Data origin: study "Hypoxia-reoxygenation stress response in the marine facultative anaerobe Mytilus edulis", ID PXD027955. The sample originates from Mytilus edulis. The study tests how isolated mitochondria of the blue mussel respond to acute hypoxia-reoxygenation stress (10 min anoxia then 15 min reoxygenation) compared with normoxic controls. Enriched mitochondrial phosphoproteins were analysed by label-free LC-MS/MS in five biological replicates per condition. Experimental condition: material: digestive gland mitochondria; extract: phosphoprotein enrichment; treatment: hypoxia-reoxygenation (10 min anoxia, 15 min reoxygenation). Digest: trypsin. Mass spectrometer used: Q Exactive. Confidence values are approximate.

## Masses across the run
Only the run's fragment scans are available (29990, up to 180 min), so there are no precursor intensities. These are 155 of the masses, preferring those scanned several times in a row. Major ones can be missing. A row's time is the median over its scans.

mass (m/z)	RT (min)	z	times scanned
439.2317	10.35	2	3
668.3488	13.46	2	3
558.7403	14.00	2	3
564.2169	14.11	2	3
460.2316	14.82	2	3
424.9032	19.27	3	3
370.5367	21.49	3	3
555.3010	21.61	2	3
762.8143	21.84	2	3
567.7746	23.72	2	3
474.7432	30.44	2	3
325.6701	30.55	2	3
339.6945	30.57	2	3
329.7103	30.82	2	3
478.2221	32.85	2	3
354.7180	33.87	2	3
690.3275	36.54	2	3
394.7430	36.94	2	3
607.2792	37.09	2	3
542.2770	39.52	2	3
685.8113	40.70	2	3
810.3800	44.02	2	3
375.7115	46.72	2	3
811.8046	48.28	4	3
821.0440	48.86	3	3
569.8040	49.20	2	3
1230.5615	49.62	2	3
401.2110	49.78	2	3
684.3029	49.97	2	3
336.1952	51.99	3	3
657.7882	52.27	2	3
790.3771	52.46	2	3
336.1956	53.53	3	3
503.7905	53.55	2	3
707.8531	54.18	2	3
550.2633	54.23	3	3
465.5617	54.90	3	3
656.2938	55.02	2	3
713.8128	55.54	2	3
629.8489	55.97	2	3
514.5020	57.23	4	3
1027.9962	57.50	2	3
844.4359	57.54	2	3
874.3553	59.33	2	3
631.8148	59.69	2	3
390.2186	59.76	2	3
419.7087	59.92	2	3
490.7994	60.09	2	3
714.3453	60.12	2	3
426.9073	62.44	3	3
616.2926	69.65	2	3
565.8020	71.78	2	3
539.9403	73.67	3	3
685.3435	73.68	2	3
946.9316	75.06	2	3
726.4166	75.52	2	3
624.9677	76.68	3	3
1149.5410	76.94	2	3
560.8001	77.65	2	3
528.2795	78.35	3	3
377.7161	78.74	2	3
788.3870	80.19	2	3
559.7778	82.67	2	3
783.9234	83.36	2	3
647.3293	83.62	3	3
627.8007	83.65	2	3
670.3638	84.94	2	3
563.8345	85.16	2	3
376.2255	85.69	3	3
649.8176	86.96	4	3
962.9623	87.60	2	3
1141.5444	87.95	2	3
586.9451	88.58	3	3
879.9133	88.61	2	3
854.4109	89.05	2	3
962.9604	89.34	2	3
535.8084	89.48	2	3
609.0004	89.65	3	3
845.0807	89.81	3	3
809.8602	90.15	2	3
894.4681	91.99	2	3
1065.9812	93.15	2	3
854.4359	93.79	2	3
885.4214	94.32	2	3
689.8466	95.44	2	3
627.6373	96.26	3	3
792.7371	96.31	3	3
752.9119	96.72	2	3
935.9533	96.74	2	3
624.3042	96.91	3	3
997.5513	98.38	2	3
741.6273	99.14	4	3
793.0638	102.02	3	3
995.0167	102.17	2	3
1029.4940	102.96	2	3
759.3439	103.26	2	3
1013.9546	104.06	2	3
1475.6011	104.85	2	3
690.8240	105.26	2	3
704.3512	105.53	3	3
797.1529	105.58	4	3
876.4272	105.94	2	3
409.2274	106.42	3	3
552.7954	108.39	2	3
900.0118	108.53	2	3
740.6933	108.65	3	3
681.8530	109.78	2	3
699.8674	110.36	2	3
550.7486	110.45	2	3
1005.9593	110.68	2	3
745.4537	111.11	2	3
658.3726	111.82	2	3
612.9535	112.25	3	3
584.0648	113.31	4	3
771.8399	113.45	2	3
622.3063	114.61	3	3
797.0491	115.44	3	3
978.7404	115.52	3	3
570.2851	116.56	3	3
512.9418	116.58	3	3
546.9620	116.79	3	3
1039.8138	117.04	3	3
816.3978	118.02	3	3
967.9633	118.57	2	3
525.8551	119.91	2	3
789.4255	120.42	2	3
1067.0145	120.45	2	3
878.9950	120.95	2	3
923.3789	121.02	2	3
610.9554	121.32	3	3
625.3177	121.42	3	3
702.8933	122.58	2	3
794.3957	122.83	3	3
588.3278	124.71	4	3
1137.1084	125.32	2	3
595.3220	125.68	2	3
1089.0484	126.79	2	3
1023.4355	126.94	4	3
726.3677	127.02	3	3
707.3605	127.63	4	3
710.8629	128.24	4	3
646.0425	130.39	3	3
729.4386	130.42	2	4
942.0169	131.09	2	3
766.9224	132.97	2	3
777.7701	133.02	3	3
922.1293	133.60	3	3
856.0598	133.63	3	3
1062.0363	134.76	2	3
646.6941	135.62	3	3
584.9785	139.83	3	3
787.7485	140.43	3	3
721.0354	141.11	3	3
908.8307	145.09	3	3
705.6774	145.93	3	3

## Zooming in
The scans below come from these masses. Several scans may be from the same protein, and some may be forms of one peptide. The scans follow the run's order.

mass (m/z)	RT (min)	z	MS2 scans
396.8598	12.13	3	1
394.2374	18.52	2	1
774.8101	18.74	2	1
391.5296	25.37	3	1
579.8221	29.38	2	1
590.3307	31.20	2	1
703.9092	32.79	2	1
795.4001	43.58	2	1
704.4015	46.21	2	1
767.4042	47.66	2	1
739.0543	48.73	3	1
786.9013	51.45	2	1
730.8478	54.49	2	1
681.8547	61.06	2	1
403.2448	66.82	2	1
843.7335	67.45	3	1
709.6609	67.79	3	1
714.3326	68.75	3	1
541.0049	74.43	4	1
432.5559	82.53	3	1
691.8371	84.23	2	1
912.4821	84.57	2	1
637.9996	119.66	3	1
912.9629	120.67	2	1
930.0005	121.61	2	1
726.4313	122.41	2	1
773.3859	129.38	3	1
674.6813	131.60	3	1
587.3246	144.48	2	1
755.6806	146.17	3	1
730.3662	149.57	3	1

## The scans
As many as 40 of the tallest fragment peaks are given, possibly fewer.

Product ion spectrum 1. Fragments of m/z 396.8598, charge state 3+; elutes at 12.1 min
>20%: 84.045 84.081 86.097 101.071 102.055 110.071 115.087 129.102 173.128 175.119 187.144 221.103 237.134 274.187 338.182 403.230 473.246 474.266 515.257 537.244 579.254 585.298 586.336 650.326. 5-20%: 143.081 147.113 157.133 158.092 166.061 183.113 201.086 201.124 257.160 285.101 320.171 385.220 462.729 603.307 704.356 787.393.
Peak annotations: 175.12 is y1, 274.19 is y2, 403.23 is y3, 474.27 is y4, 603.31 is y5, 704.36 is y6, 201.12 is b2, 338.18 is b3, 158.09 is y1-NH3, 257.16 is y2-NH3, 385.22 is y3-H2O, 585.30 is y5-H2O, 787.39 is y7-CH4SO, 183.11 is b2-H2O, 320.17 is b3-H2O, 173.13 is a2, 201.09 is int(EA), 237.13 is int(VH), 285.10 is int(HM(+15.99)), 84.05 is immonium E-H2O, 102.06 is immonium E, 110.07 is immonium H
Proposed peptides:
1. TVHM(+15.99)TEAEVR 99%
Source protein: Serine/threonine-protein phosphatase (MEDL_29785, A0A8S3S640)

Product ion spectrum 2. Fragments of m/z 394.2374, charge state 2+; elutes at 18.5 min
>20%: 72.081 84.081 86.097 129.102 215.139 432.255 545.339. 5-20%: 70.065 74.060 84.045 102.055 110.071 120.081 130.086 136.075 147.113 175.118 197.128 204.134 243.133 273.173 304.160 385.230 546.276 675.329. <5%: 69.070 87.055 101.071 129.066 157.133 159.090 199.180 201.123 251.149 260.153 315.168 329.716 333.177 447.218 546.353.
Peak annotations: 175.12 is y1, 432.26 is y4, 545.34 is y5, 273.17 is y5^2, 329.72 is y6^2, 243.13 is b2, 102.06 is a1, 215.14 is a2, 385.23 is precursor-H2O^2, 201.12 is int(VT), 72.08 is immonium V, 74.06 is immonium T, 84.05 is immonium E-H2O, 86.10 is immonium L/I
Proposed peptides:
1. ELLGVTR 45%
2. anything else 55%
Source protein: Protein flightless-1 homolog,Protein flightless-1 (MEDL_56595, A0A8S3ULR6), if the peptide is right

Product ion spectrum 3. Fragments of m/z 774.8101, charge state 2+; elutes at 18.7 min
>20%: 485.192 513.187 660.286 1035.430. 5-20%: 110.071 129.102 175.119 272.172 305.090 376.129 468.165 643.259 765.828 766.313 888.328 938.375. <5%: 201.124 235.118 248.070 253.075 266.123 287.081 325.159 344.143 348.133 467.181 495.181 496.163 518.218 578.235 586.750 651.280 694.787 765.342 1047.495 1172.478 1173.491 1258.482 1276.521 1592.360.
Peak annotations: nothing assigned
Proposed peptides: no confident match

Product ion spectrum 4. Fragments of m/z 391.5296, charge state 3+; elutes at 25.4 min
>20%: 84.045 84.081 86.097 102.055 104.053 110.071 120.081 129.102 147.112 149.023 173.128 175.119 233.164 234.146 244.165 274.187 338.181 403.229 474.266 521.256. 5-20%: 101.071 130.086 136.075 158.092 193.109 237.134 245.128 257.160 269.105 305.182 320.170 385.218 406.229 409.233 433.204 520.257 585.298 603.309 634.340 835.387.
Compared with scan 1, this peptide measures about 15.99 Da lighter. Shared peaks include scan 1's b3, y1, y2, y3, y4 and y5.
Peak annotations: 175.12 is y1, 274.19 is y2, 403.23 is y3, 474.27 is y4, 603.31 is y5, 338.18 is b3, 158.09 is y1-NH3, 257.16 is y2-NH3, 385.22 is y3-H2O, 585.30 is y5-H2O, 320.17 is b3-H2O, 173.13 is a2, 84.05 is immonium E-H2O, 102.06 is immonium E, 104.05 is immonium M, 110.07 is immonium H
Proposed peptides:
1. TVHMTEAEVR 99%
Source protein: Serine/threonine-protein phosphatase (MEDL_29785, A0A8S3S640)
Likely interfering peptide: FIDTASK, 2+, precursor 391.21. Ions: 147.11 is y1, 234.15 is y2, 305.18 is y3, 406.23 is y4, 521.26 is y5, 634.34 is y6

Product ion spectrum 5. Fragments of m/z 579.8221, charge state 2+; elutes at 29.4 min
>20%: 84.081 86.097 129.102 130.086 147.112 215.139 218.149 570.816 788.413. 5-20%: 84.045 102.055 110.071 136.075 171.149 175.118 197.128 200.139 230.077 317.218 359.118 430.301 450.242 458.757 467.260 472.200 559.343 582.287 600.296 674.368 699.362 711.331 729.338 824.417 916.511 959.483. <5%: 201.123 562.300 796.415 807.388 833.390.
Peak annotations: 147.11 is y1, 218.15 is y2, 317.22 is y3, 430.30 is y4, 559.34 is y5, 674.37 is y6, 788.41 is y7, 916.51 is y8, 458.76 is y8^2, 600.30 is b5, 729.34 is b6, 129.10 is y1-H2O, 130.09 is y1-NH3, 200.14 is y2-H2O, 201.12 is y2-NH3, 450.24 is y8-NH3^2, 467.26 is b4-H2O, 582.29 is b5-H2O, 711.33 is b6-H2O, 824.42 is b7-H2O, 102.06 is a1, 215.14 is a2, 570.82 is precursor-H2O^2, 230.08 is int(ND), 359.12 is int(NDE), 472.20 is int(NDEI), 84.05 is immonium E-H2O, 84.08 is immonium K-NH3, 86.10 is immonium L/I
Proposed peptides:
1. ELKNDEIVAK 99%
Source protein: Uncharacterized protein (MEDL_68488, A0A8S3VIT4)

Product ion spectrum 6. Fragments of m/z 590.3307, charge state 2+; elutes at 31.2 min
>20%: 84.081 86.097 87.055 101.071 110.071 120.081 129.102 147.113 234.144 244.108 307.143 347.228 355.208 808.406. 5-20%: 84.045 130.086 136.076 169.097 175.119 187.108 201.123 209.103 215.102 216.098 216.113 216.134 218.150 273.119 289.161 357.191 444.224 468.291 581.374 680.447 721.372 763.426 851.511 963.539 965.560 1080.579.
Peak annotations: 147.11 is y1, 218.15 is y2, 355.21 is y3, 468.29 is y4, 581.37 is y5, 680.45 is y6, 851.51 is y8, 965.56 is y9, 1080.58 is y10, 215.10 is b2, 129.10 is y1-H2O, 130.09 is y1-NH3, 201.12 is y2-NH3, 187.11 is a2, 84.08 is immonium K-NH3, 86.10 is immonium L/I, 87.06 is immonium N, 110.07 is immonium H
Proposed peptides:
1. VDNGNVIIHAK 99%
Source protein: SHSP domain-containing protein (MEDL_36713, A0A8S3SYN5)

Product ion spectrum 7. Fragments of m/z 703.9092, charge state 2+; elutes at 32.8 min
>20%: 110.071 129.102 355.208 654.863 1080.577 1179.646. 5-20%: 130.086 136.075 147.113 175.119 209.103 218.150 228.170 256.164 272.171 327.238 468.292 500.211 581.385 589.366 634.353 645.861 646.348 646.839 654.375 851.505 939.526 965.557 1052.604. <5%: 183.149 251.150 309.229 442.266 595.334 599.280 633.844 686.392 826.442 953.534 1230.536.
Relative to scan 6, the neutral mass is about 227.16 Da heavier. Shared peaks include that scan's y1, y2, y3, y4, y8, y9 and y10. Moved by the same mass: scan 6's b2 to 442.27 (b4 here).
Peak annotations: 147.11 is y1, 218.15 is y2, 355.21 is y3, 468.29 is y4, 851.51 is y8, 965.56 is y9, 1080.58 is y10, 1179.65 is y11, 654.38 is y12^2, 228.17 is b2, 327.24 is b3, 442.27 is b4, 826.44 is b8, 939.53 is b9, 1052.60 is b10, 595.33 is b11^2, 129.10 is y1-H2O, 130.09 is y1-NH3, 645.86 is y12-NH3^2, 309.23 is b3-H2O, 209.10 is int(HA), 251.15 is int(IH), 110.07 is immonium H
Proposed peptides:
1. VKVDNGNVIIHAK 99%
Source protein: SHSP domain-containing protein (MEDL_36713, A0A8S3SYN5)

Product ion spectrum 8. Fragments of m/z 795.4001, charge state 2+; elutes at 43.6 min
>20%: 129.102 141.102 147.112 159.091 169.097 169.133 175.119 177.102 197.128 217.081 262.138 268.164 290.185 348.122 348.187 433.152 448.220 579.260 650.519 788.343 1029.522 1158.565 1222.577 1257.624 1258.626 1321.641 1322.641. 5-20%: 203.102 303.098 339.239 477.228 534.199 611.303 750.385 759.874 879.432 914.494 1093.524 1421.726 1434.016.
Peak annotations: 147.11 is y1, 750.39 is y6, 879.43 is y7, 1093.52 is y9, 1222.58 is y10, 1321.64 is y11, 169.10 is b2, 268.16 is b3, 611.30 is b6, 129.10 is y1-H2O, 914.49 is y8-CH4SO, 1029.52 is y9-CH4SO, 1158.57 is y10-CH4SO, 141.10 is a2, 1322.64 is y11+i
Proposed peptides:
1. APVVEDVEM(+15.99)EQAKK as its M+1 isotope 99%
Source protein: SHSP domain-containing protein (MEDL_36713, A0A8S3SYN5)

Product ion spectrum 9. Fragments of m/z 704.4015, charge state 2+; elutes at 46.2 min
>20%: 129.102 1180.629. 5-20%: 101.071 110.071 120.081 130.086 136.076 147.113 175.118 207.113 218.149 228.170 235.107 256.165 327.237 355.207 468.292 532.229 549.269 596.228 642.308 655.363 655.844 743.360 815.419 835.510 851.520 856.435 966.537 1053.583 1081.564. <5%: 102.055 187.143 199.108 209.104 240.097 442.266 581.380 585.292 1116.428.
Relative to scan 7, this peptide measures about 0.98 Da heavier. The peaks in common include that scan's b2, b3, b4, y1, y2, y3, y4 and y8. Moved by the same mass: scan 7's b10 to 1053.58, y9 to 966.54, y10 to 1081.56, y11 to 1180.63.
Peak annotations: 147.11 is y1, 218.15 is y2, 355.21 is y3, 468.29 is y4, 581.38 is y5, 851.52 is y8, 966.54 is y9, 1081.56 is y10, 1180.63 is y11, 228.17 is b2, 327.24 is b3, 442.27 is b4, 1053.58 is b10, 129.10 is y1-H2O, 130.09 is y1-NH3, 110.07 is immonium H
Proposed peptides:
1. VKVDN(+0.98)GNVIIHAK 95%
Source protein: SHSP domain-containing protein (MEDL_36713, A0A8S3SYN5)

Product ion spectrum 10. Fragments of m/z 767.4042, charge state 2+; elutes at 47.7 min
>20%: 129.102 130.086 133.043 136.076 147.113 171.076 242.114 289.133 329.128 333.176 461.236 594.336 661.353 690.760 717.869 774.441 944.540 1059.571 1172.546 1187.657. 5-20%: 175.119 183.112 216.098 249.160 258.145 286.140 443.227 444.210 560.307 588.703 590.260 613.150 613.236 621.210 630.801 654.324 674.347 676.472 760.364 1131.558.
Peak annotations: 147.11 is y1, 333.18 is y3, 461.24 is y4, 560.31 is y5, 661.35 is y6, 774.44 is y7, 944.54 is y9, 1059.57 is y10, 1187.66 is y11, 594.34 is y11^2, 674.35 is y12^2, 717.87 is y13^2, 590.26 is b5, 760.36 is b7, 129.10 is y1-H2O, 130.09 is y1-NH3, 258.15 is y2-H2O, 443.23 is y4-H2O, 444.21 is y4-NH3, 329.13 is b3-H2O, 286.14 is int(DGI), 289.13 is int(C(+57.02)K), 133.04 is immonium C(cam)
Proposed peptides:
1. VSC(+57.02)KDGILTVQGEK 99%
Source protein: SHSP domain-containing protein (MEDL_36713, A0A8S3SYN5)

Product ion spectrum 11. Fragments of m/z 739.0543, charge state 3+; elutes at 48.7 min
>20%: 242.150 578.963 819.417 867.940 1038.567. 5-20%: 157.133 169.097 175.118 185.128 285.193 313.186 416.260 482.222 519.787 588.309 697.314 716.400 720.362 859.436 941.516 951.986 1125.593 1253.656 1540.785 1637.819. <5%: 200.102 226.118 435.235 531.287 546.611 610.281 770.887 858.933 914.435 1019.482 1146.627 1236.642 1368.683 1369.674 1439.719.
Peak annotations: 175.12 is y1, 416.26 is y4, 531.29 is y5, 588.31 is y6, 716.40 is y7, 941.52 is y9, 1038.57 is y10, 519.79 is y10^2, 1125.59 is y11, 1253.66 is y12, 1368.68 is y13, 1439.72 is y14, 720.36 is y14^2, 770.89 is y15^2, 1637.82 is y16, 819.42 is y16^2, 867.94 is y17^2, 951.99 is y19^2, 185.13 is b2, 242.15 is b3, 313.19 is b4, 858.93 is y17-H2O^2, 157.13 is a2, 285.19 is a4, 169.10 is int(AP), 200.10 is int(AGA), 226.12 is int(PQ), 482.22 is int(PPTAD), 610.28 is int(PPTADQ), 1369.67 is y13+i
Proposed peptides:
1. LAGAPAPPTADQSPPQKGDAVAR 99%
Source protein: Protein flightless-1 homolog,Protein flightless-1 (MEDL_56595, A0A8S3ULR6)

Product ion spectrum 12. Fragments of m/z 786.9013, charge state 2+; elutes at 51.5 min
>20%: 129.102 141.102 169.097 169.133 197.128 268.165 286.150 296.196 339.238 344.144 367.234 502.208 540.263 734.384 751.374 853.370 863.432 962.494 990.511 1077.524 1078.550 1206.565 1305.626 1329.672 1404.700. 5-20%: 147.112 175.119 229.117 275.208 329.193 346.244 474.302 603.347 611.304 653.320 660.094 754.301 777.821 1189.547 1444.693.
Peak annotations: 147.11 is y1, 275.21 is y2, 346.24 is y3, 474.30 is y4, 603.35 is y5, 734.38 is y6, 863.43 is y7, 962.49 is y8, 1077.52 is y9, 1206.57 is y10, 1305.63 is y11, 653.32 is y11^2, 1404.70 is y12, 751.37 is y13^2, 169.10 is b2, 268.17 is b3, 367.23 is b4, 611.30 is b6, 129.10 is y1-H2O, 1189.55 is y10-NH3, 141.10 is a2, 339.24 is a4, 169.13 is int(PV-CO), 197.13 is int(PV), 229.12 is int(VE), 296.20 is int(PVV), 344.14 is int(VED), 540.26 is int(PVVED)
Proposed peptides:
1. APVVEDVEMEQAKK 99%
Source protein: SHSP domain-containing protein (MEDL_36713, A0A8S3SYN5)

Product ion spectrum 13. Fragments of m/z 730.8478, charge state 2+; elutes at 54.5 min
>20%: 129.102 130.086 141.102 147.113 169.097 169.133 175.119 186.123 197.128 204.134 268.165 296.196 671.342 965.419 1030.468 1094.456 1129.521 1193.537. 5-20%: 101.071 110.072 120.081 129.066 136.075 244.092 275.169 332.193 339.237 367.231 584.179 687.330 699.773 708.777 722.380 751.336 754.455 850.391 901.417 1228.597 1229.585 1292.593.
Against scan 12, the neutral mass is about 112.11 Da lighter. Shared peaks include that scan's b2, b3, b4 and y1. Moved by the same mass: that scan's y7 to 751.34 (y6 here), y8 to 850.39 (y7 here), y9 to 965.42 (y8 here), y10 to 1094.46 (y9 here), y11 to 1193.54 (y10 here).
Peak annotations: 147.11 is y1, 751.34 is y6, 850.39 is y7, 965.42 is y8, 1094.46 is y9, 1193.54 is y10, 1292.59 is y11, 169.10 is b2, 268.17 is b3, 367.23 is b4, 129.10 is y1-H2O, 130.09 is y1-NH3, 687.33 is y6-CH4SO, 901.42 is y8-CH4SO, 1030.47 is y9-CH4SO, 1228.60 is y11-CH4SO, 141.10 is a2, 339.24 is a4, 169.13 is int(PV-CO), 197.13 is int(PV), 296.20 is int(PVV), 101.07 is immonium Q
Proposed peptides:
1. APVVEDVEM(+15.99)EQAK 99%
Source protein: SHSP domain-containing protein (MEDL_36713, A0A8S3SYN5)

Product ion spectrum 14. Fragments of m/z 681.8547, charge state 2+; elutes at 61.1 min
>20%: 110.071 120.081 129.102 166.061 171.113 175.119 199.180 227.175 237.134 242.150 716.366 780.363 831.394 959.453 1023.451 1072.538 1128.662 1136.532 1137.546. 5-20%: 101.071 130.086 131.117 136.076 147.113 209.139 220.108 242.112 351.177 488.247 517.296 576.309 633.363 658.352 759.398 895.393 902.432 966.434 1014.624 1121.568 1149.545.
Peak annotations: 175.12 is y1, 576.31 is y5, 780.36 is y7, 895.39 is y8, 966.43 is y9, 1023.45 is y10, 1136.53 is y11, 227.18 is b2, 716.37 is y7-CH4SO, 831.39 is y8-CH4SO, 902.43 is y9-CH4SO, 959.45 is y10-CH4SO, 1072.54 is y11-CH4SO, 199.18 is a2, 242.15 is int(IGA), 1137.55 is y11+i
Proposed peptides:
1. LLIGADGM(+15.99)NSTVR 99%
Source protein: Ubiquinone biosynthesis monooxygenase COQ6, mitochondrial (MEDL_843, A0A8S3PNP3)

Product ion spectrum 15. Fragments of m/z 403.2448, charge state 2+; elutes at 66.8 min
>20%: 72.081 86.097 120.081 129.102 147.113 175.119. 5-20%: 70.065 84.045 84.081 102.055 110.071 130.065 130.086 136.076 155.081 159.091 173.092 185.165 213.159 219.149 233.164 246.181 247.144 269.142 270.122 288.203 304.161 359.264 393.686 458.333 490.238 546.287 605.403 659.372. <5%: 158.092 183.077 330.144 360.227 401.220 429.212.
Peak annotations: 147.11 is y1, 246.18 is y2, 359.26 is y3, 458.33 is y4, 605.40 is y5, 659.37 is b6, 129.10 is y1-H2O, 130.09 is y1-NH3, 183.08 is b2-H2O, 330.14 is b3-H2O, 429.21 is b4-H2O, 102.06 is a1, 173.09 is a2, 185.17 is int(VL-CO), 213.16 is int(VL), 219.15 is int(FV-CO), 247.14 is int(FV), 360.23 is int(FVL), 72.08 is immonium V, 84.05 is immonium E-H2O, 84.08 is immonium K-NH3, 86.10 is immonium L/I, 120.08 is immonium F
Proposed peptides:
1. EAFVLVK 90%
Source protein: NBEA (MEDL_22184, A0A8S3RF46)

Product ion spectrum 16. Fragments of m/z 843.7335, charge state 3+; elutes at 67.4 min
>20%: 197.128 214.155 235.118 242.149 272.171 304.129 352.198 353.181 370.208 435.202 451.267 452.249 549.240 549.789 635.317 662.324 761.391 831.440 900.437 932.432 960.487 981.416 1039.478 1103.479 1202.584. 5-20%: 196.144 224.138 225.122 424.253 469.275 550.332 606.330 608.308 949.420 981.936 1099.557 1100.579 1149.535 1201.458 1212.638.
Peak annotations: 608.31 is y5, 1201.46 is y10, 981.42 is y18^2, 242.15 is b2, 370.21 is b3, 469.28 is b4, 1103.48 is y10-H3PO4, 932.43 is y18-H3PO4^2, 949.42 is y18-CH4SO^2, 224.14 is b2-H2O, 225.12 is b2-NH3, 352.20 is b3-H2O, 353.18 is b3-NH3, 451.27 is b4-H2O, 452.25 is b4-NH3, 550.33 is b5-H2O, 1099.56 is b11-NH3, 549.79 is b11-H2O^2, 1212.64 is b12-NH3, 606.33 is b12-H2O^2, 214.16 is a2, 197.13 is int(VP), 235.12 is int(PH), 424.25 is int(QVVP), 549.24 is int(PHEGGA)
Proposed peptides:
1. QLQVVPHEGGALVSSDS(+79.97)HSNLM(+15.99)K 45%
2. QLQVVPHEGGALVSS(+79.97)DSHSNLM(+15.99)K 20%
3. QLQVVPHEGGALVS(+79.97)SDSHSNLM(+15.99)K 15%
4. anything else 20%
Too few site-determining ions to place the modification firmly.
Source protein: SHSP domain-containing protein (MEDL_36713, A0A8S3SYN5)

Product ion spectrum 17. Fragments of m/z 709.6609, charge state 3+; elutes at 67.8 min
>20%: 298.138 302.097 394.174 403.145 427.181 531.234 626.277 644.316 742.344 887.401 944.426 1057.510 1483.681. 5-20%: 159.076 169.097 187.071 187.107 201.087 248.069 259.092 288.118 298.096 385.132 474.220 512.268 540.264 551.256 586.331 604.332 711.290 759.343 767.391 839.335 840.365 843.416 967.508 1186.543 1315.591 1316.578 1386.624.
Peak annotations: 394.17 is y3, 531.23 is y4, 644.32 is y5, 759.34 is y6, 887.40 is y8, 944.43 is y9, 1057.51 is y10, 1186.54 is y11, 1315.59 is y12, 1386.62 is y13, 742.34 is y14^2, 626.28 is b7-H2O, 159.08 is int(TG), 169.10 is int(PA), 187.07 is int(GE), 201.09 is int(AE), 248.07 is int(C(+57.02)S), 259.09 is int(EE), 288.12 is int(TGE), 298.10 is int(HC(+57.02)), 298.14 is int(PAE), 302.10 is int(GED), 403.15 is int(TGED), 427.18 is int(PAEE), 540.26 is int(PAEEL)
Proposed peptides:
1. AATGEDVPAEELGGADLHC(+57.02)SK 99%
Source protein: methylcrotonoyl-CoA carboxylase (MEDL_20769, A0A8S3RI43)

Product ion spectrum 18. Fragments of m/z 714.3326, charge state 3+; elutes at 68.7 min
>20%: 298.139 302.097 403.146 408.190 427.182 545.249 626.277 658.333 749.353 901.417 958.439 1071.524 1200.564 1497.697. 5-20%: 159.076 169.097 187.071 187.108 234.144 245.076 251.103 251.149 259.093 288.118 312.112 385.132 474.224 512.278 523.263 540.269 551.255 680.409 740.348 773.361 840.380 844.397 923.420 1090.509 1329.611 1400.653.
Compared with scan 17, this peptide measures about 14.02 Da heavier. Moved by the same mass: scan 17's y3 to 408.19, y4 to 545.25, y5 to 658.33, y6 to 773.36, y8 to 901.42.
Peak annotations: 234.14 is y2, 408.19 is y3, 545.25 is y4, 658.33 is y5, 773.36 is y6, 844.40 is y7, 901.42 is y8, 958.44 is y9, 1071.52 is y10, 1200.56 is y11, 1329.61 is y12, 1400.65 is y13, 1497.70 is y14, 749.35 is y14^2, 740.35 is y14-H2O^2, 626.28 is b7-H2O, 159.08 is int(TG), 169.10 is int(PA), 187.07 is int(GE), 245.08 is int(ED), 251.15 is int(LH), 259.09 is int(EE), 288.12 is int(TGE), 298.14 is int(PAE), 302.10 is int(GED), 312.11 is int(HC(+71.04)), 403.15 is int(TGED), 427.18 is int(PAEE), 540.27 is int(PAEEL)
Proposed peptides:
1. AATGEDVPAEELGGADLHC(+71.04)SK 90%
Source protein: methylcrotonoyl-CoA carboxylase (MEDL_20769, A0A8S3RI43)

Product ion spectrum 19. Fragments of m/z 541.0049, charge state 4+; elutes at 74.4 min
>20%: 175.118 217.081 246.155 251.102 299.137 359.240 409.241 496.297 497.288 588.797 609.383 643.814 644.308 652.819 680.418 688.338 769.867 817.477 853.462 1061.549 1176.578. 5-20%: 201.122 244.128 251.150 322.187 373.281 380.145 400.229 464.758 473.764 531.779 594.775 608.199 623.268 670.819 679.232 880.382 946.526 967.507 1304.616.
Peak annotations: 175.12 is y1, 246.16 is y2, 359.24 is y3, 496.30 is y4, 609.38 is y5, 680.42 is y6, 817.48 is y7, 409.24 is y7^2, 946.53 is y8, 473.76 is y8^2, 1061.55 is y9, 1176.58 is y10, 588.80 is y10^2, 1304.62 is y11, 652.82 is y11^2, 688.34 is y12^2, 769.87 is y13^2, 244.13 is b3, 623.27 is b6, 464.76 is y8-H2O^2, 643.81 is y11-H2O^2, 644.31 is y11-NH3^2, 201.12 is int(VT), 217.08 is int(TD), 251.15 is int(LH), 322.19 is int(HAL), 380.15 is int(TDY)
Proposed peptides:
1. SGVTDYYAQDDEHALHIAR 99%
Source protein: methylcrotonoyl-CoA carboxylase (MEDL_20769, A0A8S3RI43)

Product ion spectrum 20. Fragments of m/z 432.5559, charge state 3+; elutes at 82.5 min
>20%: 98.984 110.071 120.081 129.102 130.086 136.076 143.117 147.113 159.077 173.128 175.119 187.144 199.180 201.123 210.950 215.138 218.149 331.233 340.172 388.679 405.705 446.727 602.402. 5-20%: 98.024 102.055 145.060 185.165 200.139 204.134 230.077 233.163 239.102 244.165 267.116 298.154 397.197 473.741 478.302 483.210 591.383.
Peak annotations: nothing assigned
Proposed peptides: no peptide assigned

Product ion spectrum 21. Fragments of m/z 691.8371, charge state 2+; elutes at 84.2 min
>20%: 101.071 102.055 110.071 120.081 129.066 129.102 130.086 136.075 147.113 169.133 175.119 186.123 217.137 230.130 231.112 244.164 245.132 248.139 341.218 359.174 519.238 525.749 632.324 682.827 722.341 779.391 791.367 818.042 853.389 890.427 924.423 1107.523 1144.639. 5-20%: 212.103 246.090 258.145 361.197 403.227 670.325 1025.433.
Peak annotations: 147.11 is y1, 519.24 is y4, 632.32 is y5, 779.39 is y6, 129.10 is y1-H2O, 130.09 is y1-NH3, 258.15 is y2-H2O, 890.43 is y7-NH3, 101.07 is a1, 248.14 is a2, 682.83 is precursor-H2O^2, 102.06 is immonium E, 120.08 is immonium F
Proposed peptides:
1. QFAEQFLNEEK 90%
Source protein: RDH12 (MEDL_14970, A0A8S3QZS5)

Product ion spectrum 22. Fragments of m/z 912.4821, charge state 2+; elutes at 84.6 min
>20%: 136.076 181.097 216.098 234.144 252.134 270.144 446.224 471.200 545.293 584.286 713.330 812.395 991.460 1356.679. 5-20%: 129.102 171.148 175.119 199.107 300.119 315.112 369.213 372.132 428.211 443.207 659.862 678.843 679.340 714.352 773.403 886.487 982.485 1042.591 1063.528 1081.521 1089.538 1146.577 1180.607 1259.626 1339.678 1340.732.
Peak annotations: 234.14 is y2, 446.22 is y4, 545.29 is y5, 773.40 is y7, 886.49 is y8, 1259.63 is y12, 1356.68 is y13, 678.84 is y13^2, 1180.61 is b12, 129.10 is y1-H2O, 428.21 is y4-H2O, 171.15 is a2, 181.10 is int(PT-H2O), 199.11 is int(PT), 252.13 is int(PTA-H2O), 270.14 is int(PTA), 300.12 is int(PDS), 315.11 is int(PGC(+57.02)), 369.21 is int(VPTA), 372.13 is int(PGC(+57.02)G), 471.20 is int(PGC(+57.02)GV), 584.29 is int(PGC(+57.02)GVI), 679.34 is y13^2+i
Proposed peptides:
1. VVPTAPGC(+57.02)GVIEVVPDSK 99%
Source protein: 1-phosphatidylinositol 4-kinase (MEDL_59695, A0A8S3UPF6)

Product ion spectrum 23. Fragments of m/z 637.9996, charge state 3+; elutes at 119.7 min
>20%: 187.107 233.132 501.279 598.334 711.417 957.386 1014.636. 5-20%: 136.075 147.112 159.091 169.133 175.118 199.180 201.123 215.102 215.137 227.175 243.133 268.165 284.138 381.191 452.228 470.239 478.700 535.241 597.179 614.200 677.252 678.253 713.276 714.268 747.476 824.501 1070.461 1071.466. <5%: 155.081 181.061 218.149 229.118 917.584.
Peak annotations: 147.11 is y1, 218.15 is y2, 501.28 is y4, 598.33 is y5, 711.42 is y6, 824.50 is y7, 201.12 is y2-NH3, 614.20 is b6-H2O, 713.28 is b7-H2O, 478.70 is b9-H2O^2, 1070.46 is b10-NH3, 535.24 is b10-H2O^2, 199.18 is int(II-CO), 227.18 is int(II), 229.12 is int(EV), 284.14 is int(PW), 381.19 is int(PPW), 452.23 is int(PPWA), 159.09 is immonium W, 1071.47 is b10-NH3+i
Proposed peptides:
1. QDDGSEVKDIILPPWAK as its M+1 isotope 90%
Source protein: NBEA (MEDL_22184, A0A8S3RF46)

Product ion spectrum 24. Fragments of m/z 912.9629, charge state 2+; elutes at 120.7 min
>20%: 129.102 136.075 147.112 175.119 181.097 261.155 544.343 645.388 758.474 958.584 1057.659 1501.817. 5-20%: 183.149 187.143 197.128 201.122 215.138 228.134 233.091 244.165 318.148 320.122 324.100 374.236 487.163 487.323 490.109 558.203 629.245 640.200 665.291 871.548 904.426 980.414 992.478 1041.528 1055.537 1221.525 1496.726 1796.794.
Peak annotations: 147.11 is y1, 261.16 is y2, 374.24 is y3, 487.32 is y4, 544.34 is y5, 645.39 is y6, 758.47 is y7, 871.55 is y8, 958.58 is y9, 1057.66 is y10, 1501.82 is y14, 324.10 is b2, 640.20 is b5, 129.10 is y1-H2O, 187.14 is int(LT-CO), 197.13 is int(LT-H2O), 201.12 is int(SI), 215.14 is int(LT), 228.13 is int(QV), 136.08 is immonium Y
Proposed peptides:
1. YC(+57.02)SNDQVSILTGLLNK 99%
Source protein: 1-phosphatidylinositol 4-kinase (MEDL_59695, A0A8S3UPF6)

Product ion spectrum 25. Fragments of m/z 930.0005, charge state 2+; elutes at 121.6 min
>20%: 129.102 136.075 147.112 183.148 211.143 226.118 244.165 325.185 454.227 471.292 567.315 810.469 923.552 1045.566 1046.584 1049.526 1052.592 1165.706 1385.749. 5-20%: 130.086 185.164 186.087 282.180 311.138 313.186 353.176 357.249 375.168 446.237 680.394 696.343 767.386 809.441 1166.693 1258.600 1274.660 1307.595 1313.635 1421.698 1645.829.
Peak annotations: 147.11 is y1, 244.17 is y2, 357.25 is y3, 810.47 is y7, 923.55 is y8, 1052.59 is y9, 1385.75 is y12, 1049.53 is b10, 130.09 is y1-NH3, 129.10 is a2, 183.15 is int(LP-CO), 211.14 is int(LP), 226.12 is int(PQ), 325.19 is int(PQV), 375.17 is int(GLGM(+15.99)), 454.23 is int(PQVE), 567.32 is int(PQVEI), 136.08 is immonium Y
Proposed peptides:
1. VGLGM(+15.99)GYLELPQVEIPK 99%
Source protein: Protein flightless-1 homolog,Protein flightless-1 (MEDL_56595, A0A8S3ULR6)

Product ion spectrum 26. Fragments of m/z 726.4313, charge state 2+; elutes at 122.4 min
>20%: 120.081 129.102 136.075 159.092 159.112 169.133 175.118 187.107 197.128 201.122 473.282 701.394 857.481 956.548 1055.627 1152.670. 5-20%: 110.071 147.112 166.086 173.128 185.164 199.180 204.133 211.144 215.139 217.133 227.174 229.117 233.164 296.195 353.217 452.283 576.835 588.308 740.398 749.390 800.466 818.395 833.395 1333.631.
Peak annotations: 175.12 is y1, 473.28 is y4, 588.31 is y5, 701.39 is y6, 800.47 is y7, 857.48 is y8, 956.55 is y9, 1055.63 is y10, 1152.67 is y11, 576.84 is y11^2, 187.11 is b2, 159.11 is a2, 169.13 is int(PV-CO), 197.13 is int(PV), 201.12 is int(ID-CO), 211.14 is int(LP), 229.12 is int(ID), 296.20 is int(PVV), 353.22 is int(PVVG), 452.28 is int(PVVGV)
Proposed peptides:
1. SVLPVVGVIDGLQR 99%
Source protein: Ubiquinone biosynthesis monooxygenase COQ6, mitochondrial (MEDL_843, A0A8S3PNP3)

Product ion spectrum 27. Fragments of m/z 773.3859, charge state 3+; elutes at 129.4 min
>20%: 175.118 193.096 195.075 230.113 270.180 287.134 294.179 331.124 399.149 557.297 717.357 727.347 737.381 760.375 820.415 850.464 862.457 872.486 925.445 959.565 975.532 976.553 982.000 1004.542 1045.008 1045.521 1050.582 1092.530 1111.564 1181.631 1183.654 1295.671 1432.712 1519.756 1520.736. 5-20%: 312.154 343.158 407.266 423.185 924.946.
Peak annotations: 294.18 is y2, 407.27 is y3, 737.38 is y6, 850.46 is y7, 1050.58 is y9, 1181.63 is y10, 1295.67 is y11, 1432.71 is y12, 1519.76 is y13, 760.38 is y13^2, 1045.01 is y19^2, 230.11 is b2, 287.13 is b3, 331.12 is int(TND), 343.16 is int(LND)
Proposed peptides:
1. TQGALNDVSHNMSLLTNDLFK 99%
Source protein: Biogenesis of lysosome-related organelles complex 1 subunit 3 (MEDL_19885, A0A8S3RF41)

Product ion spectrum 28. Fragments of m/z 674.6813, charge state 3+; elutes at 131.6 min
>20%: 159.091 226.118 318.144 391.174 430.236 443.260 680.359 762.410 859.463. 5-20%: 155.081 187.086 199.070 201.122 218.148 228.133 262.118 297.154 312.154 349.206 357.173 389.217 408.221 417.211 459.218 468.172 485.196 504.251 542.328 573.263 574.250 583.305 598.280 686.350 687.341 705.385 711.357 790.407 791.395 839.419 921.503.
Peak annotations: 349.21 is y3, 583.31 is y5, 680.36 is y6, 921.50 is y8, 711.36 is y13^2, 391.17 is b3, 504.25 is b4, 790.41 is y7-H2O, 791.40 is y7-NH3, 187.09 is b2-H2O, 357.17 is int(NEL), 485.20 is int(PGSNE), 598.28 is int(PGSNEL), 159.09 is immonium W
Proposed peptides:
1. GFWIPGSNELLQPSFTTK 90%
Source protein: TMEM38 (MEDL_2518, A0A8S3PTQ0)
Likely interfering peptide: ESLFNLEDTLPGYVPQAK, 3+, precursor 674.35. Ions: 218.15 is y2, 443.26 is y4, 542.33 is y5, 705.39 is y6, 762.41 is y7, 859.46 is y8

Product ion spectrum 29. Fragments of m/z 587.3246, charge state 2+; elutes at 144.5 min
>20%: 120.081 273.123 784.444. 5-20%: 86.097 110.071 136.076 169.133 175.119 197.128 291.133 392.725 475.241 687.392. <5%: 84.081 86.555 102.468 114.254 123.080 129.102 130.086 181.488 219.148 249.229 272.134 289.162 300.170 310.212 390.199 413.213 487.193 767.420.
Peak annotations: 175.12 is y1, 289.16 is y2, 475.24 is y3, 687.39 is y5, 784.44 is y6, 392.73 is y6^2, 291.13 is b2, 390.20 is b3, 272.13 is y2-NH3, 767.42 is y6-NH3, 273.12 is b2-H2O, 169.13 is int(VP-CO), 197.13 is int(VP), 300.17 is int(LW), 310.21 is int(PVL), 86.10 is immonium L/I, 120.08 is immonium F
Proposed peptides:
1. (+42.01)-TFVPVLWNR 99%
Source protein: SHSP domain-containing protein (MEDL_36713, A0A8S3SYN5)

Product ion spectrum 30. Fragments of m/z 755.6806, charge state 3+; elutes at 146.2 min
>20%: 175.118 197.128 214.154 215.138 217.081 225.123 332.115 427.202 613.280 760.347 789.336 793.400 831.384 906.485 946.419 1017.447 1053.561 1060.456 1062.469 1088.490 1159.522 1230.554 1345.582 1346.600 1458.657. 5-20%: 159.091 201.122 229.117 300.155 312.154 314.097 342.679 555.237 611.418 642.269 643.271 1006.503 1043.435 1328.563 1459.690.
Peak annotations: 175.12 is y1, 427.20 is y3, 613.28 is y4, 760.35 is y5, 831.38 is y6, 946.42 is y7, 1060.46 is y8, 1159.52 is y9, 1230.55 is y10, 1345.58 is y11, 1458.66 is y12, 1043.44 is y8-NH3, 1328.56 is y11-NH3, 225.12 is b2-NH3, 312.15 is b3-NH3, 555.24 is b5-H2O, 642.27 is b6-H2O, 789.34 is b7-H2O, 1017.45 is b9-H2O, 1088.49 is b10-H2O, 214.15 is a2, 201.12 is int(LS), 217.08 is int(SE), 229.12 is int(ID), 300.16 is int(IDA), 159.09 is immonium W
Proposed peptides:
1. QLSEDSFIDAVNDAFWHDR 99%
Source protein: Ubiquinone biosynthesis monooxygenase COQ6, mitochondrial (MEDL_843, A0A8S3PNP3)

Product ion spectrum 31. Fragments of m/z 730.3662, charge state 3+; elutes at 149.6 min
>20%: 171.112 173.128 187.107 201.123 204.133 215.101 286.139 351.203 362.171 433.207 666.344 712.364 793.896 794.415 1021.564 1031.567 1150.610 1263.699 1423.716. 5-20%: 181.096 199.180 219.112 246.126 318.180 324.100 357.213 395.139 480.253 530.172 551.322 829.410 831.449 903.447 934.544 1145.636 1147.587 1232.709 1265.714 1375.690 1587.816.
Peak annotations: 204.13 is y2, 351.20 is y3, 551.32 is y5, 666.34 is y6, 1021.56 is y9, 1150.61 is y10, 1263.70 is y11, 1423.72 is y12, 712.36 is y12^2, 793.90 is y13^2, 829.41 is y14^2, 171.11 is b2, 286.14 is b3, 187.11 is y2-NH3, 173.13 is int(SI-CO), 201.12 is int(SI), 215.10 is int(VD), 219.11 is int(FA), 318.18 is int(VFA), 324.10 is int(YC(+57.02)), 357.21 is int(IKD), 362.17 is int(DVF), 395.14 is int(AYC(+57.02)), 433.21 is int(DVFA)
Proposed peptides:
1. AVDVFAYC(+57.02)IENIKDSIFGK 90%
Source protein: PH domain-containing protein (MEDL_9949, A0A8S3QJW6)

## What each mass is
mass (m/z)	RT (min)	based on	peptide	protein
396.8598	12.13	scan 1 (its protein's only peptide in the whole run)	TVHM(+15.99)TEAEVR	Serine/threonine-protein phosphatase (A0A8S3S640) (rests on one peptide)
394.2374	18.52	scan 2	ELLGVTR (only a guess)	Protein flightless-1 homolog,Protein flightless-1 (A0A8S3ULR6), if the peptide is right
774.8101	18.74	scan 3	no label	-
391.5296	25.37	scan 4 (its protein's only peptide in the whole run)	TVHMTEAEVR	Serine/threonine-protein phosphatase (A0A8S3S640) (rests on one peptide)
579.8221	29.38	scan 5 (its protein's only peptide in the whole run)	ELKNDEIVAK	Uncharacterized protein (A0A8S3VIT4) (rests on one peptide)
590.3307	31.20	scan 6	VDNGNVIIHAK	SHSP domain-containing protein (A0A8S3SYN5)
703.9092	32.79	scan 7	VKVDNGNVIIHAK	SHSP domain-containing protein (A0A8S3SYN5)
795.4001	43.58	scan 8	APVVEDVEM(+15.99)EQAKK as its M+1 isotope	SHSP domain-containing protein (A0A8S3SYN5)
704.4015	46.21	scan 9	VKVDN(+0.98)GNVIIHAK	SHSP domain-containing protein (A0A8S3SYN5)
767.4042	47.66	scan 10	VSC(+57.02)KDGILTVQGEK	SHSP domain-containing protein (A0A8S3SYN5)
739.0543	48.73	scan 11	LAGAPAPPTADQSPPQKGDAVAR	Protein flightless-1 homolog,Protein flightless-1 (A0A8S3ULR6)
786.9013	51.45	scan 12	APVVEDVEMEQAKK	SHSP domain-containing protein (A0A8S3SYN5)
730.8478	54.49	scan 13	APVVEDVEM(+15.99)EQAK	SHSP domain-containing protein (A0A8S3SYN5)
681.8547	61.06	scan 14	LLIGADGM(+15.99)NSTVR	Ubiquinone biosynthesis monooxygenase COQ6, mitochondrial (A0A8S3PNP3)
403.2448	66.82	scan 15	EAFVLVK	NBEA (A0A8S3RF46)
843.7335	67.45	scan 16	QLQVVPHEGGALVSSDS(+79.97)HSNLM(+15.99)K (site uncertain)	SHSP domain-containing protein (A0A8S3SYN5)
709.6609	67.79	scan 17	AATGEDVPAEELGGADLHC(+57.02)SK	methylcrotonoyl-CoA carboxylase (A0A8S3RI43)
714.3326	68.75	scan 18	AATGEDVPAEELGGADLHC(+71.04)SK	methylcrotonoyl-CoA carboxylase (A0A8S3RI43)
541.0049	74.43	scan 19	SGVTDYYAQDDEHALHIAR	methylcrotonoyl-CoA carboxylase (A0A8S3RI43)
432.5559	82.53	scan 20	no label	-
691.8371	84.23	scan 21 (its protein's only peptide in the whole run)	QFAEQFLNEEK	RDH12 (A0A8S3QZS5) (rests on one peptide)
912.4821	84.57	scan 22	VVPTAPGC(+57.02)GVIEVVPDSK	1-phosphatidylinositol 4-kinase (A0A8S3UPF6)
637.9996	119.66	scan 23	QDDGSEVKDIILPPWAK as its M+1 isotope	NBEA (A0A8S3RF46)
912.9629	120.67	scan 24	YC(+57.02)SNDQVSILTGLLNK	1-phosphatidylinositol 4-kinase (A0A8S3UPF6)
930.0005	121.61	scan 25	VGLGM(+15.99)GYLELPQVEIPK	Protein flightless-1 homolog,Protein flightless-1 (A0A8S3ULR6)
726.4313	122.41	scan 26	SVLPVVGVIDGLQR	Ubiquinone biosynthesis monooxygenase COQ6, mitochondrial (A0A8S3PNP3)
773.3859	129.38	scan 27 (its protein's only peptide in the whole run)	TQGALNDVSHNMSLLTNDLFK	Biogenesis of lysosome-related organelles complex 1 subunit 3 (A0A8S3RF41) (rests on one peptide)
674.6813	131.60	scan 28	GFWIPGSNELLQPSFTTK	TMEM38 (A0A8S3PTQ0)
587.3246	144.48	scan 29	(+42.01)-TFVPVLWNR	SHSP domain-containing protein (A0A8S3SYN5)
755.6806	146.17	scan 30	QLSEDSFIDAVNDAFWHDR	Ubiquinone biosynthesis monooxygenase COQ6, mitochondrial (A0A8S3PNP3)
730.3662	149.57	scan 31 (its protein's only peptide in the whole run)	AVDVFAYC(+57.02)IENIKDSIFGK	PH domain-containing protein (A0A8S3QJW6) (rests on one peptide)

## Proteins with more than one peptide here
- Scans 6, 7, 8, 9, 10, 12, 13, 16 and 29: 7 peptides of SHSP domain-containing protein (MEDL_36713, A0A8S3SYN5). These scans cover residues 2-10, 80-92, 144-166, 179-192 and 234-247 of its 247 residues.
- Scans 11 and 25: 2 peptides of Protein flightless-1 homolog,Protein flightless-1 (MEDL_56595, A0A8S3ULR6). These scans cover residues 1074-1096 and 1399-1415 of its 1738 residues. Scan 2 may belong here too.
- Scans 14, 26 and 30: 3 peptides of Ubiquinone biosynthesis monooxygenase COQ6, mitochondrial (MEDL_843, A0A8S3PNP3). These scans cover residues 209-221, 289-307 and 426-439 of its 475 residues.
- Scans 15 and 23: 2 peptides of NBEA (MEDL_22184, A0A8S3RF46). These scans cover residues 226-242 and 603-609 of its 715 residues.
- Scans 17, 18 and 19: 2 peptides of methylcrotonoyl-CoA carboxylase (MEDL_20769, A0A8S3RI43). These scans cover residues 251-290 of its 295 residues.
- Scans 22 and 24: 2 peptides of 1-phosphatidylinositol 4-kinase (MEDL_59695, A0A8S3UPF6). These scans cover residues 288-303 and 859-876 of its 1075 residues.